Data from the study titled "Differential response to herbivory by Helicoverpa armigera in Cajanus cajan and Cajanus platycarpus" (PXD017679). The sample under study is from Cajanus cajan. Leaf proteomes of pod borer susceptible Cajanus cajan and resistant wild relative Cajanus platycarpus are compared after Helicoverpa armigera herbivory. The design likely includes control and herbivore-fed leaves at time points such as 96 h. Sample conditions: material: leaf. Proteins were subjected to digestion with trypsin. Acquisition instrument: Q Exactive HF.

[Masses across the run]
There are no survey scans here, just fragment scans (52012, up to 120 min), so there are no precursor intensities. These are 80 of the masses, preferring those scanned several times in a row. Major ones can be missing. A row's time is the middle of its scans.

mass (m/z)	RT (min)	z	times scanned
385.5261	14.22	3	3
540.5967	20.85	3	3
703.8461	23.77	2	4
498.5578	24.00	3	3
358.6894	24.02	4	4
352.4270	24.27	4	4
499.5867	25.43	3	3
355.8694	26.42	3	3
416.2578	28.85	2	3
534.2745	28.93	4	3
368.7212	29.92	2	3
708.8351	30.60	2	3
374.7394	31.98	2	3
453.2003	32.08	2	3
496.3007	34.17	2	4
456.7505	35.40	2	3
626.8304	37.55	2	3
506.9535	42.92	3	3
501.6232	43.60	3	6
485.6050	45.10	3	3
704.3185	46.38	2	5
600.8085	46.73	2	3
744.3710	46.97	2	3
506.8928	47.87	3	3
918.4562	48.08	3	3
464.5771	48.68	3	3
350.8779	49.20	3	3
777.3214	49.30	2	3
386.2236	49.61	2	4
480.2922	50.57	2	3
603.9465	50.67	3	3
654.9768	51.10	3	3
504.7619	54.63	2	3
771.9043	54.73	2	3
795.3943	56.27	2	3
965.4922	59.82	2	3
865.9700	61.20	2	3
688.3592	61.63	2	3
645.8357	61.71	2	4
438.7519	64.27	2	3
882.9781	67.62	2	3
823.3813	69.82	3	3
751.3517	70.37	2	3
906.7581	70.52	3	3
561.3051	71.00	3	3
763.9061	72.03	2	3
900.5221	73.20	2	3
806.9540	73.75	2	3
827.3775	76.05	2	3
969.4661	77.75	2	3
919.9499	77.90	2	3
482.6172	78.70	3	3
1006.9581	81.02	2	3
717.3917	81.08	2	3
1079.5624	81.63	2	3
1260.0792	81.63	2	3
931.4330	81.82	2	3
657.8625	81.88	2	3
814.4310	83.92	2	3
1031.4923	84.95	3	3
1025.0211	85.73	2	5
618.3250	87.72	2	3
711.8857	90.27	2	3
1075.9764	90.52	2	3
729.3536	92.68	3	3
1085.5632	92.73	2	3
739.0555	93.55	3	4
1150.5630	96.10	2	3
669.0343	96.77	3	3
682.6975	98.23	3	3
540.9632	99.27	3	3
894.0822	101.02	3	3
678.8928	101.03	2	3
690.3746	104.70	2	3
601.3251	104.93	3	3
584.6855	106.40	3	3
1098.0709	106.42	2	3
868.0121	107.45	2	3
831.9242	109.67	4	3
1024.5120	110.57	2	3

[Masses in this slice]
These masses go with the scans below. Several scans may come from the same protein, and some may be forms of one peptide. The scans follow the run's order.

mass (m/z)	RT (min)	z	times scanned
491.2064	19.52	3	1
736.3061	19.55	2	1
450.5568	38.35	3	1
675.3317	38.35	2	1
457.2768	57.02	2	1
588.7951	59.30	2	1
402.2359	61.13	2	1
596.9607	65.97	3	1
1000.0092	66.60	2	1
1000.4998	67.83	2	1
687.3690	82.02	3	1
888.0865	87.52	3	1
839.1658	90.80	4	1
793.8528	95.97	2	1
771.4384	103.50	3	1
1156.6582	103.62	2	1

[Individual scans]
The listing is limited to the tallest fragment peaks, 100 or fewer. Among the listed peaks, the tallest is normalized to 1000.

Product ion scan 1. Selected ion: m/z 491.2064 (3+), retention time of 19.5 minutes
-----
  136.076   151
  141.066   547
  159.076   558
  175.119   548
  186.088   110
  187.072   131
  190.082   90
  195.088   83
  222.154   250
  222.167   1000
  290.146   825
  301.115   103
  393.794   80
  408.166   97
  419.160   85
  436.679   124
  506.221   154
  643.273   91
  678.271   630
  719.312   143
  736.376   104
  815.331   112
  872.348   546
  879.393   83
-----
Hits:
1) GEDGQLGHGDTDDR	99%
Explained peaks: 175.119 is y1 | 290.146 is y2 | 506.221 is y4 | 678.271 is y6 | 815.331 is y7 | 408.166 is y7 2+ | 872.348 is y8 | 436.679 is y8 2+ | 643.273 is y12 2+ | 187.072 is b2 | 159.076 is a2 | 186.088 is internal GQ | 195.088 is internal GH | 301.115 is internal DGQ

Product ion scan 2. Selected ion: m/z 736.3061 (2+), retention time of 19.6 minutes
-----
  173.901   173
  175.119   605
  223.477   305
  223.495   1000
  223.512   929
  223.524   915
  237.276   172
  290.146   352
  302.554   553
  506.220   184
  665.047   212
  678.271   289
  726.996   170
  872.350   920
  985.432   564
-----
The same neutral mass as scan 1, at another charge and at about the same time. The peaks in common include that scan's y1, y2, y4, y6 and y8.
Hits:
1) GEDGQLGHGDTDDR	90%
Explained peaks: 175.119 is y1 | 290.146 is y2 | 506.220 is y4 | 678.271 is y6 | 872.350 is y8 | 985.432 is y9

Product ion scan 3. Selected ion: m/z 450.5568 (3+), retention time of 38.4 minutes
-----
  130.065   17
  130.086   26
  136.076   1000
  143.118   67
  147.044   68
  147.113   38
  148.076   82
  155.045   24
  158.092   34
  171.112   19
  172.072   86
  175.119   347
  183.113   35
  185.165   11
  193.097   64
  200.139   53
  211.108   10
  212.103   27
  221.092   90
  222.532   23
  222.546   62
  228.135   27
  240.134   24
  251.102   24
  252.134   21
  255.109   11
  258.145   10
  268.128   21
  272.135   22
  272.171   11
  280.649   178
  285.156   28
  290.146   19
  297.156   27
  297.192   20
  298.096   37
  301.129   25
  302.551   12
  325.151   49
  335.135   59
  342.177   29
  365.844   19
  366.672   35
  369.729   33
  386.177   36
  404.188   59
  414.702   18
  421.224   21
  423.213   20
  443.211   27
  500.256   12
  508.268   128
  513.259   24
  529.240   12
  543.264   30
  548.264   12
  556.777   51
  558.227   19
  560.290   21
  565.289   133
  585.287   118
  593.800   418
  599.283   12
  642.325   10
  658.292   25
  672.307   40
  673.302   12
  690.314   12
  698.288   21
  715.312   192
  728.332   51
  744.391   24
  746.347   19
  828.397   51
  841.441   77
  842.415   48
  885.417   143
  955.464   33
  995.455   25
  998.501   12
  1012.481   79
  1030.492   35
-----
Hits:
1) YGNLGLGDRNDR	99%
Explained peaks: 175.119 is y1 | 290.146 is y2 | 404.188 is y3 | 560.290 is y4 | 280.649 is y4 2+ | 366.672 is y6 2+ | 423.213 is y7 2+ | 508.268 is y9 2+ | 565.289 is y10 2+ | 593.800 is y11 2+ | 221.092 is b2 | 335.135 is b3 | 158.092 is y1-NH3 | 272.135 is y2-H2O | 386.177 is y3-H2O | 543.264 is y4-NH3 | 658.292 is y5-NH3 | 715.312 is y6-NH3 | 828.397 is y7-NH3 | 414.702 is y7-NH3 2+ | 885.417 is y8-NH3 | 443.211 is y8-NH3 2+ | 998.501 is y9-NH3 | 556.777 is y10-NH3 2+ | 585.287 is y11-NH3 2+ | 193.097 is a2 | 143.118 is internal LG-CO | 171.112 is internal LG | 172.072 is internal GN | 200.139 is internal NL-CO | 228.135 is internal NL | 285.156 is internal GNL | 342.177 is internal GNLG | 136.076 is immonium Y

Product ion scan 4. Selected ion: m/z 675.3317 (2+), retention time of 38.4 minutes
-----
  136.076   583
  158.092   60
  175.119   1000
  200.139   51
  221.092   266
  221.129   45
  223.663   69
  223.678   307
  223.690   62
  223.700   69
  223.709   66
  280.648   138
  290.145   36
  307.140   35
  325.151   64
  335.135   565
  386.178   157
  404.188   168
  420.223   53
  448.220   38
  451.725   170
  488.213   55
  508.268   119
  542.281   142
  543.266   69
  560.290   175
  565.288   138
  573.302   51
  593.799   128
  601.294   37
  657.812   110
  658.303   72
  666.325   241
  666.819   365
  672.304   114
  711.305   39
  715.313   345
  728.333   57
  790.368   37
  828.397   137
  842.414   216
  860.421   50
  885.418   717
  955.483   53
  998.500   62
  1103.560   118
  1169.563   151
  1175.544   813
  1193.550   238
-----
The same neutral mass as scan 3, in a different charge state and at about the same time. Shared peaks include that scan's b3, y1, y2, y3, y4, y9 2+, y10 2+ and y11 2+.
Hits:
1) YGNLGLGDRNDR	99%
Explained peaks: 175.119 is y1 | 290.145 is y2 | 404.188 is y3 | 560.290 is y4 | 451.725 is y8 2+ | 508.268 is y9 2+ | 565.288 is y10 2+ | 593.799 is y11 2+ | 221.092 is b2 | 335.135 is b3 | 448.220 is b4 | 790.368 is b8 | 1175.544 is b11 | 158.092 is y1-NH3 | 386.178 is y3-H2O | 542.281 is y4-H2O | 543.266 is y4-NH3 | 715.313 is y6-NH3 | 828.397 is y7-NH3 | 885.418 is y8-NH3 | 998.500 is y9-NH3 | 1169.563 is y11-NH3 | 488.213 is b5-NH3 | 601.294 is b6-NH3 | 307.140 is a3 | 420.223 is a4 | 666.325 is prec-H2O 2+ | 666.819 is prec-NH3 2+ | 136.076 is immonium Y

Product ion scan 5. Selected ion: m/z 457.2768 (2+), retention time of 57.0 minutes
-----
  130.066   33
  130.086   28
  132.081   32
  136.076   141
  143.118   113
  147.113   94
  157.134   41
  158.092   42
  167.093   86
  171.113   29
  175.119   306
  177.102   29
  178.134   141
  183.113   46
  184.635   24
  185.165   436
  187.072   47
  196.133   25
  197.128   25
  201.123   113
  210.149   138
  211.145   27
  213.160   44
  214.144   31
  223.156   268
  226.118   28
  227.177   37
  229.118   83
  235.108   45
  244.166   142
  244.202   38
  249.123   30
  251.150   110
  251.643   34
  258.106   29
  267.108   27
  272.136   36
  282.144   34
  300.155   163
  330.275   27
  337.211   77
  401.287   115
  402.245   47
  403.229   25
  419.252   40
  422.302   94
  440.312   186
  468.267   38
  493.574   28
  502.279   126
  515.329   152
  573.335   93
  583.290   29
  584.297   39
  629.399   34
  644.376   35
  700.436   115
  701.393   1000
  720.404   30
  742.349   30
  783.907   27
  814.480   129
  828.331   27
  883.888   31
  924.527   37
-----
Hits:
1) VIGELLNR	95%
Explained peaks: 175.119 is y1 | 402.245 is y3 | 515.329 is y4 | 644.376 is y5 | 701.393 is y6 | 814.480 is y7 | 213.160 is b2 | 158.092 is y1-NH3 | 272.136 is y2-NH3 | 185.165 is a2 | 282.144 is internal IGE-H2O | 300.155 is internal IGE

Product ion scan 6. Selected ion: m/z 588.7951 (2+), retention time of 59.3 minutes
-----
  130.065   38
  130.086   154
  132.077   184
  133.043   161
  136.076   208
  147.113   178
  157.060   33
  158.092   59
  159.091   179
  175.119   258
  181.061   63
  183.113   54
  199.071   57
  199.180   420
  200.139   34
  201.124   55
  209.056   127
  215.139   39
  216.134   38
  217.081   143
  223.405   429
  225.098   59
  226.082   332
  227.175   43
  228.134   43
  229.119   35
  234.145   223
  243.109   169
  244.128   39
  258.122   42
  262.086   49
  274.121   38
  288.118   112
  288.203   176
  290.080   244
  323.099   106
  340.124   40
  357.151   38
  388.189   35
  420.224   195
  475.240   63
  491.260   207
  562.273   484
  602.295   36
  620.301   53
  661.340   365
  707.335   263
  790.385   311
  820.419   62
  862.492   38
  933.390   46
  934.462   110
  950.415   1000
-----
Hits:
1) LIC[Carbamidomethyl]EVSGGWR	99%
Explained peaks: 175.119 is y1 | 475.240 is y4 | 562.273 is y5 | 661.340 is y6 | 790.385 is y7 | 950.415 is y8 | 227.175 is b2 | 158.092 is y1-NH3 | 933.390 is y8-NH3 | 199.180 is a2 | 201.124 is internal EV-CO | 229.119 is internal EV | 244.128 is internal VSG | 262.086 is internal C[Carbamidomethyl]E-CO | 274.121 is internal IC[Carbamidomethyl] | 290.080 is internal C[Carbamidomethyl]E | 133.043 is immonium C(cam) | 159.091 is immonium W

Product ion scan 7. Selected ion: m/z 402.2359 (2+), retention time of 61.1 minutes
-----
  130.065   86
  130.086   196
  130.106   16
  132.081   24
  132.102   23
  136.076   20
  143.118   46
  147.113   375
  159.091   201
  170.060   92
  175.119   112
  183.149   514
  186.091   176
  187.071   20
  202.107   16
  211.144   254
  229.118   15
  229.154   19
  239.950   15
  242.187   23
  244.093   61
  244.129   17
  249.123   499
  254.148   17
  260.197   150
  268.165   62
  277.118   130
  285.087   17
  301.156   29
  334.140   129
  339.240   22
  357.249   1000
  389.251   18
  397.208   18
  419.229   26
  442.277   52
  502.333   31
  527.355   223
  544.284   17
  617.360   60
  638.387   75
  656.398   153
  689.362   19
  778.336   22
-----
Hits:
1) FEGIPIK	99%
Explained peaks: 147.113 is y1 | 260.197 is y2 | 357.249 is y3 | 527.355 is y5 | 656.398 is y6 | 277.118 is b2 | 334.140 is b3 | 130.086 is y1-NH3 | 242.187 is y2-H2O | 339.240 is y3-H2O | 638.387 is y6-H2O | 249.123 is a2 | 183.149 is internal IP-CO | 187.071 is internal EG | 211.144 is internal IP | 268.165 is internal GIP | 397.208 is internal EGIP

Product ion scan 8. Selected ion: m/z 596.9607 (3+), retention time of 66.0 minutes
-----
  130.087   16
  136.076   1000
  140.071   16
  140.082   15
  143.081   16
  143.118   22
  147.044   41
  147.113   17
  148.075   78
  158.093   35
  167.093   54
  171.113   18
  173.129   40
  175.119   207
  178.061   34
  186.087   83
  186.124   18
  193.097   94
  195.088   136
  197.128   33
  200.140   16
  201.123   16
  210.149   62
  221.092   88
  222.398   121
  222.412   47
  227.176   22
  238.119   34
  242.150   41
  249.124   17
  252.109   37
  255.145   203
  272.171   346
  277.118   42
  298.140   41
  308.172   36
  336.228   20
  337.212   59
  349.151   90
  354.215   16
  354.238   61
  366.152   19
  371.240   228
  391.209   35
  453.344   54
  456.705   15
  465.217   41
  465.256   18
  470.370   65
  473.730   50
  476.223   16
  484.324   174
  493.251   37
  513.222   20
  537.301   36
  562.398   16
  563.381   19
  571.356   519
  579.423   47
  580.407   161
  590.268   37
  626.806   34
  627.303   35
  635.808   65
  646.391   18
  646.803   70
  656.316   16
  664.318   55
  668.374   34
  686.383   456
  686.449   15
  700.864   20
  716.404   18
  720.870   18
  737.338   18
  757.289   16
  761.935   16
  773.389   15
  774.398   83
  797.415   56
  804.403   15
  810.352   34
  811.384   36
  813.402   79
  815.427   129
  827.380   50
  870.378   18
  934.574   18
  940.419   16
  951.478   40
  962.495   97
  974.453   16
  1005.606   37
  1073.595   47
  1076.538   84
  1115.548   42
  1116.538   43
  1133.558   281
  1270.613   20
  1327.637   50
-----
Hits:
1) YGQLGHGNFEDSLVPR	99%
Explained peaks: 175.119 is y1 | 272.171 is y2 | 371.240 is y3 | 186.124 is y3 2+ | 484.324 is y4 | 571.356 is y5 | 686.383 is y6 | 815.427 is y7 | 962.495 is y8 | 1076.538 is y9 | 1133.558 is y10 | 1270.613 is y11 | 635.808 is y11 2+ | 1327.637 is y12 | 664.318 is y12 2+ | 720.870 is y13 2+ | 813.402 is y15 2+ | 221.092 is b2 | 349.151 is b3 | 656.316 is b6 | 827.380 is b8 | 974.453 is b9 | 158.093 is y1-NH3 | 255.145 is y2-NH3 | 354.215 is y3-NH3 | 668.374 is y6-H2O | 797.415 is y7-H2O | 1115.548 is y10-H2O | 1116.538 is y10-NH3 | 626.806 is y11-H2O 2+ | 627.303 is y11-NH3 2+ | 804.403 is y15-H2O 2+ | 810.352 is b8-NH3 | 193.097 is a2 | 143.118 is internal LG-CO | 167.093 is internal GH-CO | 171.113 is internal LG | 173.129 is internal SL-CO | 186.087 is internal GQ | 195.088 is internal GH | 197.128 is internal VP | 201.123 is internal SL | 242.150 is internal QL | 249.124 is internal FE-CO | 252.109 is internal GHG | 277.118 is internal FE | 308.172 is internal LGH | 366.152 is internal GHGN | 136.076 is immonium Y

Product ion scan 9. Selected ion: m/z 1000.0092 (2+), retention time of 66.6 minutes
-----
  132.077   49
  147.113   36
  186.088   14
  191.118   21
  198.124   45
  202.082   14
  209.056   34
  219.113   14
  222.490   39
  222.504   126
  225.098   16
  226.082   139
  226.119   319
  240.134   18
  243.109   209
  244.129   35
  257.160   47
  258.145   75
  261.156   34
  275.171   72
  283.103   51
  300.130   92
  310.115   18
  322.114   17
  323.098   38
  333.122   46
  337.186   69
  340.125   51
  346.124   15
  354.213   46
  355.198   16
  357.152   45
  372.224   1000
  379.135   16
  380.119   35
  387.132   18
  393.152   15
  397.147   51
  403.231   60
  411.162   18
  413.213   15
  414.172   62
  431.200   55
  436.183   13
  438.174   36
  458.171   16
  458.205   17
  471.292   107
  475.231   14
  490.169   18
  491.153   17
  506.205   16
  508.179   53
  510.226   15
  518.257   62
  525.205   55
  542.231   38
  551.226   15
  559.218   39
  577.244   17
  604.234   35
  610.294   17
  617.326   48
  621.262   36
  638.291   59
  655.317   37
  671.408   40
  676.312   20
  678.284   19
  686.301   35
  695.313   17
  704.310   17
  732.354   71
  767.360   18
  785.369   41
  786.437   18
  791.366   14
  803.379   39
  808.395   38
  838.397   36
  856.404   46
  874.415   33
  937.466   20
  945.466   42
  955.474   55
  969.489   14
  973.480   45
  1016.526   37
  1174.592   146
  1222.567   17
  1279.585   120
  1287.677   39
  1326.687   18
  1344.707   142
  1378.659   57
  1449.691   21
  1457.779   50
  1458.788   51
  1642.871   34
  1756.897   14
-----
Hits:
1) NQNGQLGLGTTEDSLVPQK	99%
Explained peaks: 147.113 is y1 | 275.171 is y2 | 372.224 is y3 | 471.292 is y4 | 671.408 is y6 | 786.437 is y7 | 1016.526 is y9 | 1174.592 is y11 | 1287.677 is y12 | 1344.707 is y13 | 1457.779 is y14 | 1642.871 is y16 | 1756.897 is y17 | 243.109 is b2 | 357.152 is b3 | 414.172 is b4 | 542.231 is b5 | 655.317 is b6 | 257.160 is y2-H2O | 258.145 is y2-NH3 | 354.213 is y3-H2O | 355.198 is y3-NH3 | 1326.687 is y13-H2O | 225.098 is b2-H2O | 226.082 is b2-NH3 | 340.125 is b3-NH3 | 397.147 is b4-NH3 | 525.205 is b5-NH3 | 638.291 is b6-NH3 | 695.313 is b7-NH3 | 808.395 is b8-NH3 | 186.088 is internal GQ | 198.124 is internal PQ-CO | 226.119 is internal PQ | 300.130 is internal QNG | 346.124 is internal TED | 413.213 is internal NGQL | 1458.788 is y14 M+1
Probably co-isolated: AFSNMAVGYNNVDVDAANK (2+), giving 219.113 is b2 | 261.156 is y2 | 403.231 is y4 | 518.257 is y5 | 551.226 is b5 | 617.326 is y6 | 732.354 is y7 | 945.466 is y9 | 1222.567 is y11 | 1279.585 is y12 | 1378.659 is y13 | 1449.691 is y14

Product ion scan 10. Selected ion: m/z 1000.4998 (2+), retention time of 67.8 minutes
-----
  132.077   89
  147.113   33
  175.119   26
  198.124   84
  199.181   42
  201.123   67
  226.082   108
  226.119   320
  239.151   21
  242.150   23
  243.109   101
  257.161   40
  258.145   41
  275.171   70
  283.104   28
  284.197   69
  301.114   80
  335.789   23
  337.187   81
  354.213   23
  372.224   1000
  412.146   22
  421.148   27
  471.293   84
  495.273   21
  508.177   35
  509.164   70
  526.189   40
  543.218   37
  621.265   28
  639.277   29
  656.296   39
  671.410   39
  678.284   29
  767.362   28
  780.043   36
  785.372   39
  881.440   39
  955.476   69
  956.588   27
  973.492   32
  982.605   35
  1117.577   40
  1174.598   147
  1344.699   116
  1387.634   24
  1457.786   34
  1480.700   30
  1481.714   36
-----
Against scan 9, the neutral mass is about 0.98 Da heavier. Shared peaks include scan 9's y1, y2, y3, y4, y6, y11, y13 and y14. Moved by the same mass: scan 9's b5 to 543.218, b6 to 656.296.
Hits:
1) NQN[Deamidated]GQLGLGTTEDSLVPQK	85%
Explained peaks: 147.113 is y1 | 275.171 is y2 | 372.224 is y3 | 471.293 is y4 | 671.410 is y6 | 1117.577 is y10 | 1174.598 is y11 | 1344.699 is y13 | 1457.786 is y14 | 243.109 is b2 | 543.218 is b5 | 656.296 is b6 | 257.161 is y2-H2O | 258.145 is y2-NH3 | 354.213 is y3-H2O | 226.082 is b2-NH3 | 526.189 is b5-NH3 | 639.277 is b6-NH3 | 198.124 is internal PQ-CO | 201.123 is internal SL | 226.119 is internal PQ | 242.150 is internal QL | 284.197 is internal LGL | 301.114 is internal QN[Deamidated]G

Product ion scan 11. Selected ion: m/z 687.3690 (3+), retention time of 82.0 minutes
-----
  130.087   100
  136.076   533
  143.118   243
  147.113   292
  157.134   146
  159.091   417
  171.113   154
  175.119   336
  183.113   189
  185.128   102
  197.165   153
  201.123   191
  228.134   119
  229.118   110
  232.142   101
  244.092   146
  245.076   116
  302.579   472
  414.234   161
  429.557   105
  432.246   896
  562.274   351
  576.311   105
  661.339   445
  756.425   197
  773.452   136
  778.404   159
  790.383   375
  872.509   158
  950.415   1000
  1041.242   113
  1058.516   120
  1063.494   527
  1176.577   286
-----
Against scan 6, the neutral mass is about 883.51 Da heavier. Shared peaks include scan 6's y1, y5, y6, y7 and y8.
Hits:
1) KLQALSDKLIC[Carbamidomethyl]EVSGGWR	90%
Explained peaks: 175.119 is y1 | 562.274 is y5 | 661.339 is y6 | 790.383 is y7 | 950.415 is y8 | 1063.494 is y9 | 1176.577 is y10 | 756.425 is b7 | 157.134 is internal AL-CO | 183.113 is internal LS-H2O | 185.128 is internal AL | 201.123 is internal LS | 229.118 is internal EV | 159.091 is immonium W

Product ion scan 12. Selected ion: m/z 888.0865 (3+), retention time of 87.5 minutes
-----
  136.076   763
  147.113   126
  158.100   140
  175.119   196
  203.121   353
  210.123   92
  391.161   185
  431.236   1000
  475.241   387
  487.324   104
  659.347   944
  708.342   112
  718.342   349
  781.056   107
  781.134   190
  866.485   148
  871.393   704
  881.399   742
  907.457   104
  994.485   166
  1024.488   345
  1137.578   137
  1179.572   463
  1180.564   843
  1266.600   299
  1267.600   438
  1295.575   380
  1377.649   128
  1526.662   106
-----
Hits:
1) MVAAGAEHSVAITEN[Deamidated]GELYGWGWGR	90%
Explained peaks: 175.119 is y1 | 475.241 is y4 | 718.342 is y6 | 881.399 is y7 | 994.485 is y8 | 1180.564 is y10 | 1295.575 is y11 | 1024.488 is b11 | 1137.578 is b12 | 203.121 is a2 | 136.076 is immonium Y

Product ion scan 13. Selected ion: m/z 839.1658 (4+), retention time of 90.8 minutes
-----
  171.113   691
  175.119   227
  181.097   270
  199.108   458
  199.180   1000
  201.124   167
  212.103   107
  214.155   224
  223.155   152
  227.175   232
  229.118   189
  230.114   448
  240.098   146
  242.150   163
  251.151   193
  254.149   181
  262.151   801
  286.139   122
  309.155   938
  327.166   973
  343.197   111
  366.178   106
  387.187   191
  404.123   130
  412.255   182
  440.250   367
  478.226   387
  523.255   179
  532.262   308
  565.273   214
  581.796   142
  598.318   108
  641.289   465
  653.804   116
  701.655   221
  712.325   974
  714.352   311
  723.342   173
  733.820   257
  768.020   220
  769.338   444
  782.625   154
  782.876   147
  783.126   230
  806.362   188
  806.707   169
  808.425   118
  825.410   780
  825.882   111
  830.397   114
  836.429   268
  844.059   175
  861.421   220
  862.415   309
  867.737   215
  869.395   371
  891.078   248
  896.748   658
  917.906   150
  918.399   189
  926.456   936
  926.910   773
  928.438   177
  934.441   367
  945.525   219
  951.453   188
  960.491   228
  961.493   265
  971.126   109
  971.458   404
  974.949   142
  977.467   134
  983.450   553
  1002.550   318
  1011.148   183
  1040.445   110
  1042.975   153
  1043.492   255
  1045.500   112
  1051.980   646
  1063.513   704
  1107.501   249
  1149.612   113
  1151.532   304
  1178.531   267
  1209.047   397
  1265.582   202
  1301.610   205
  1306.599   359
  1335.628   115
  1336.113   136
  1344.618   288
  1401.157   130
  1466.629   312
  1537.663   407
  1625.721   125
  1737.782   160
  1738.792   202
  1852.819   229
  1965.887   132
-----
Hits:
1) LLPTQLSALDAQHIDSIAC[Carbamidomethyl]GADHTLAYSESR	99%
Explained peaks: 175.119 is y1 | 262.151 is y2 | 478.226 is y4 | 641.289 is y5 | 712.325 is y6 | 825.410 is y7 | 926.456 is y8 | 1063.513 is y9 | 532.262 is y9 2+ | 1306.599 is y12 | 653.804 is y12 2+ | 1466.629 is y13 | 733.820 is y13 2+ | 1537.663 is y14 | 769.338 is y14 2+ | 825.882 is y15 2+ | 1737.782 is y16 | 869.395 is y16 2+ | 1852.819 is y17 | 926.910 is y17 2+ | 1965.887 is y18 | 983.450 is y18 2+ | 1051.980 is y19 2+ | 701.655 is y19 3+ | 1151.532 is y21 2+ | 768.020 is y21 3+ | 1209.047 is y22 2+ | 806.362 is y22 3+ | 1265.582 is y23 2+ | 844.059 is y23 3+ | 867.737 is y24 3+ | 1344.618 is y25 2+ | 896.748 is y25 3+ | 1401.157 is y26 2+ | 934.441 is y26 3+ | 782.625 is y29 4+ | 227.175 is b2 | 1045.500 is y9-H2O | 523.255 is y9-H2O 2+ | 917.906 is y17-H2O 2+ | 918.399 is y17-NH3 2+ | 1042.975 is y19-H2O 2+ | 1107.501 is y20-NH3 2+ | 1336.113 is y25-NH3 2+ | 199.180 is a2 | 171.113 is internal PT-CO | 181.097 is internal PT-H2O | 199.108 is internal PT | 201.124 is internal LS | 212.103 is internal TQ-H2O | 214.155 is internal QL-CO | 223.155 is internal HI-CO | 229.118 is internal LD | 230.114 is internal TQ | 242.150 is internal QL | 251.151 is internal HI | 309.155 is internal PTQ-H2O | 327.166 is internal PTQ | 343.197 is internal TQL | 366.178 is internal HID | 387.187 is internal SALD | 404.123 is internal C[Carbamidomethyl]GAD | 440.250 is internal LPTQ | 598.318 is internal PTQLSA | 782.876 is y29 4+ M+1 | 783.126 is y29 4+ M+2 | 1738.792 is y16 M+1

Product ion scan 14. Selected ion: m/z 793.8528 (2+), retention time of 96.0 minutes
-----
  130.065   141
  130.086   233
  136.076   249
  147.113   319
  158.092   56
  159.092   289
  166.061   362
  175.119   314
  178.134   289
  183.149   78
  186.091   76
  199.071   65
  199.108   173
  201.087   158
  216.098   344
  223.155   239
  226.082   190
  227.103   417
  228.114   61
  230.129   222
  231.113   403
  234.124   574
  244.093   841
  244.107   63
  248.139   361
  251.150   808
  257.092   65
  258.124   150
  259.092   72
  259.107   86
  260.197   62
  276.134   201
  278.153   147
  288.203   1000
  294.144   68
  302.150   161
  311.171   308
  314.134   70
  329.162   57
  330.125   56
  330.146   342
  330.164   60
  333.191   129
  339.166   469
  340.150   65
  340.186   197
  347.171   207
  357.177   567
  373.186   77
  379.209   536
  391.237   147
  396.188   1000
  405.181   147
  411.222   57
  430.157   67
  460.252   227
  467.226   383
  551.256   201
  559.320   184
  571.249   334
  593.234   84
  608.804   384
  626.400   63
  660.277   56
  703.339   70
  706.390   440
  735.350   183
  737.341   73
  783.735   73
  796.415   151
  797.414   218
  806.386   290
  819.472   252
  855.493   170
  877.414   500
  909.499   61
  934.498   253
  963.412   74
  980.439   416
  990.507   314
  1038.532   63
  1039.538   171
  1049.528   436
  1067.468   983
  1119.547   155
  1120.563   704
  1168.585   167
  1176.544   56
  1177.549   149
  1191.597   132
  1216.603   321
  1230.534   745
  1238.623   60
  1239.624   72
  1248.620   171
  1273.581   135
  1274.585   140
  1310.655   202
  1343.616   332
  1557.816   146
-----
Hits:
1) NELYSWGWGDFGR	98%
Explained peaks: 175.119 is y1 | 379.209 is y3 | 551.256 is y5 | 737.341 is y6 | 980.439 is y8 | 1067.468 is y9 | 1230.534 is y10 | 1343.616 is y11 | 244.093 is b2 | 357.177 is b3 | 158.092 is y1-NH3 | 963.412 is y8-NH3 | 226.082 is b2-H2O | 339.166 is b3-H2O | 340.150 is b3-NH3 | 216.098 is a2 | 136.076 is immonium Y | 159.092 is immonium W

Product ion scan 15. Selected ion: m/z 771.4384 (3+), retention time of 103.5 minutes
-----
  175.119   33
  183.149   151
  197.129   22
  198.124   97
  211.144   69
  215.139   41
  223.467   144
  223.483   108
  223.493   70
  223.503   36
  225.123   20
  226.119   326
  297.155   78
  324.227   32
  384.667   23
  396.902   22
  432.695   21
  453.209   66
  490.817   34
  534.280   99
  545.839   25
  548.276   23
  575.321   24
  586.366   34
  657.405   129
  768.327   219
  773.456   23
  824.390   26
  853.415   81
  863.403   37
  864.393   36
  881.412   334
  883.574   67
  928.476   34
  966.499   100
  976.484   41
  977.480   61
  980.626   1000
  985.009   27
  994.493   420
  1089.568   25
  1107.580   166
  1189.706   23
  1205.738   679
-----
Hits:
1) LGHGNSSDLLIPQPIIALQGLR	90%
Explained peaks: 175.119 is y1 | 586.366 is y5 | 657.405 is y6 | 883.574 is y8 | 980.626 is y9 | 490.817 is y9 2+ | 1205.738 is y11 | 768.327 is b8 | 384.667 is b8 2+ | 881.412 is b9 | 994.493 is b10 | 1107.580 is b11 | 863.403 is b9-H2O | 864.393 is b9-NH3 | 432.695 is b9-NH3 2+ | 976.484 is b10-H2O | 1089.568 is b11-H2O | 853.415 is a9 | 966.499 is a10 | 183.149 is internal IP-CO | 198.124 is internal PQ-CO | 211.144 is internal IP | 226.119 is internal PQ | 324.227 is internal LIP

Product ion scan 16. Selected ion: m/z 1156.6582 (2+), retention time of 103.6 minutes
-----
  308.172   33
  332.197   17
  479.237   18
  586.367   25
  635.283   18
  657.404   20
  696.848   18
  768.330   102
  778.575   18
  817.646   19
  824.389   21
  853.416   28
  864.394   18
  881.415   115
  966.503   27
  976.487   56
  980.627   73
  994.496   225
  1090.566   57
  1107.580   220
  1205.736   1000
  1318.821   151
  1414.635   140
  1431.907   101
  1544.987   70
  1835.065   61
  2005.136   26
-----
Same neutral mass as scan 15, in a different charge state and at about the same time. Recurring here: that scan's b8, b9, b10, b11, y5, y6, y9 and y11.
Hits:
1) LGHGNSSDLLIPQPIIALQGLR	90%
Explained peaks: 586.367 is y5 | 657.404 is y6 | 980.627 is y9 | 1205.736 is y11 | 1318.821 is y12 | 1431.907 is y13 | 1544.987 is y14 | 2005.136 is y19 | 308.172 is b3 | 479.237 is b5 | 768.330 is b8 | 881.415 is b9 | 994.496 is b10 | 1107.580 is b11 | 635.283 is b7-H2O | 976.487 is b10-H2O | 853.416 is a9 | 966.503 is a10

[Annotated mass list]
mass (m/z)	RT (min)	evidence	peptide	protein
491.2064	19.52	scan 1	GEDGQLGHGDTDDR	E3 ubiquitin-protein ligase HERC4 (A0A151RY49)
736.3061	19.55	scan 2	GEDGQLGHGDTDDR	E3 ubiquitin-protein ligase HERC4 (A0A151RY49)
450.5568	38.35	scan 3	YGNLGLGDRNDR	E3 ubiquitin-protein ligase HERC4 (A0A151RY49)
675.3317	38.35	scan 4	YGNLGLGDRNDR	E3 ubiquitin-protein ligase HERC4 (A0A151RY49)
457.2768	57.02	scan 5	VIGELLNR	30S ribosomal protein S5 (A0A151TDR3)
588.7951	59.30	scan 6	LIC[Carbamidomethyl]EVSGGWR	E3 ubiquitin-protein ligase HERC4 (A0A151RY49)
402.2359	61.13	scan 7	FEGIPIK	E3 ubiquitin-protein ligase HERC4 (A0A151RY49) (or a close relative)
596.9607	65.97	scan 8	YGQLGHGNFEDSLVPR	E3 ubiquitin-protein ligase HERC4 (A0A151RY49)
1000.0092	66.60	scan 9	NQNGQLGLGTTEDSLVPQK	E3 ubiquitin-protein ligase HERC4 (A0A151RY49)
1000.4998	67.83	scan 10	NQN[Deamidated]GQLGLGTTEDSLVPQK	E3 ubiquitin-protein ligase HERC4 (A0A151RY49)
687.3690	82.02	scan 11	KLQALSDKLIC[Carbamidomethyl]EVSGGWR	E3 ubiquitin-protein ligase HERC4 (A0A151RY49)
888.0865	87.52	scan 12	MVAAGAEHSVAITEN[Deamidated]GELYGWGWGR	E3 ubiquitin-protein ligase HERC4 (A0A151RY49)
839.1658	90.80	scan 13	LLPTQLSALDAQHIDSIAC[Carbamidomethyl]GADHTLAYSESR	E3 ubiquitin-protein ligase HERC4 (A0A151RY49)
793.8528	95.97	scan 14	NELYSWGWGDFGR	E3 ubiquitin-protein ligase HERC4 (A0A151RY49)
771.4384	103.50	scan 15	LGHGNSSDLLIPQPIIALQGLR	E3 ubiquitin-protein ligase HERC4 (A0A151RY49)
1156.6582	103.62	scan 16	LGHGNSSDLLIPQPIIALQGLR	E3 ubiquitin-protein ligase HERC4 (A0A151RY49)

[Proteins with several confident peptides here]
- Scans 1, 2, 3, 4, 6, 7, 8, 9, 10, 11, 12, 13, 14, 15 and 16: 11 peptides of E3 ubiquitin-protein ligase HERC4 (KK1_030914, A0A151RY49). These scans cover residues 38-117, 143-161, 165-208 and 249-282 of its 438 residues. 1 of the peptides could also come from a close relative.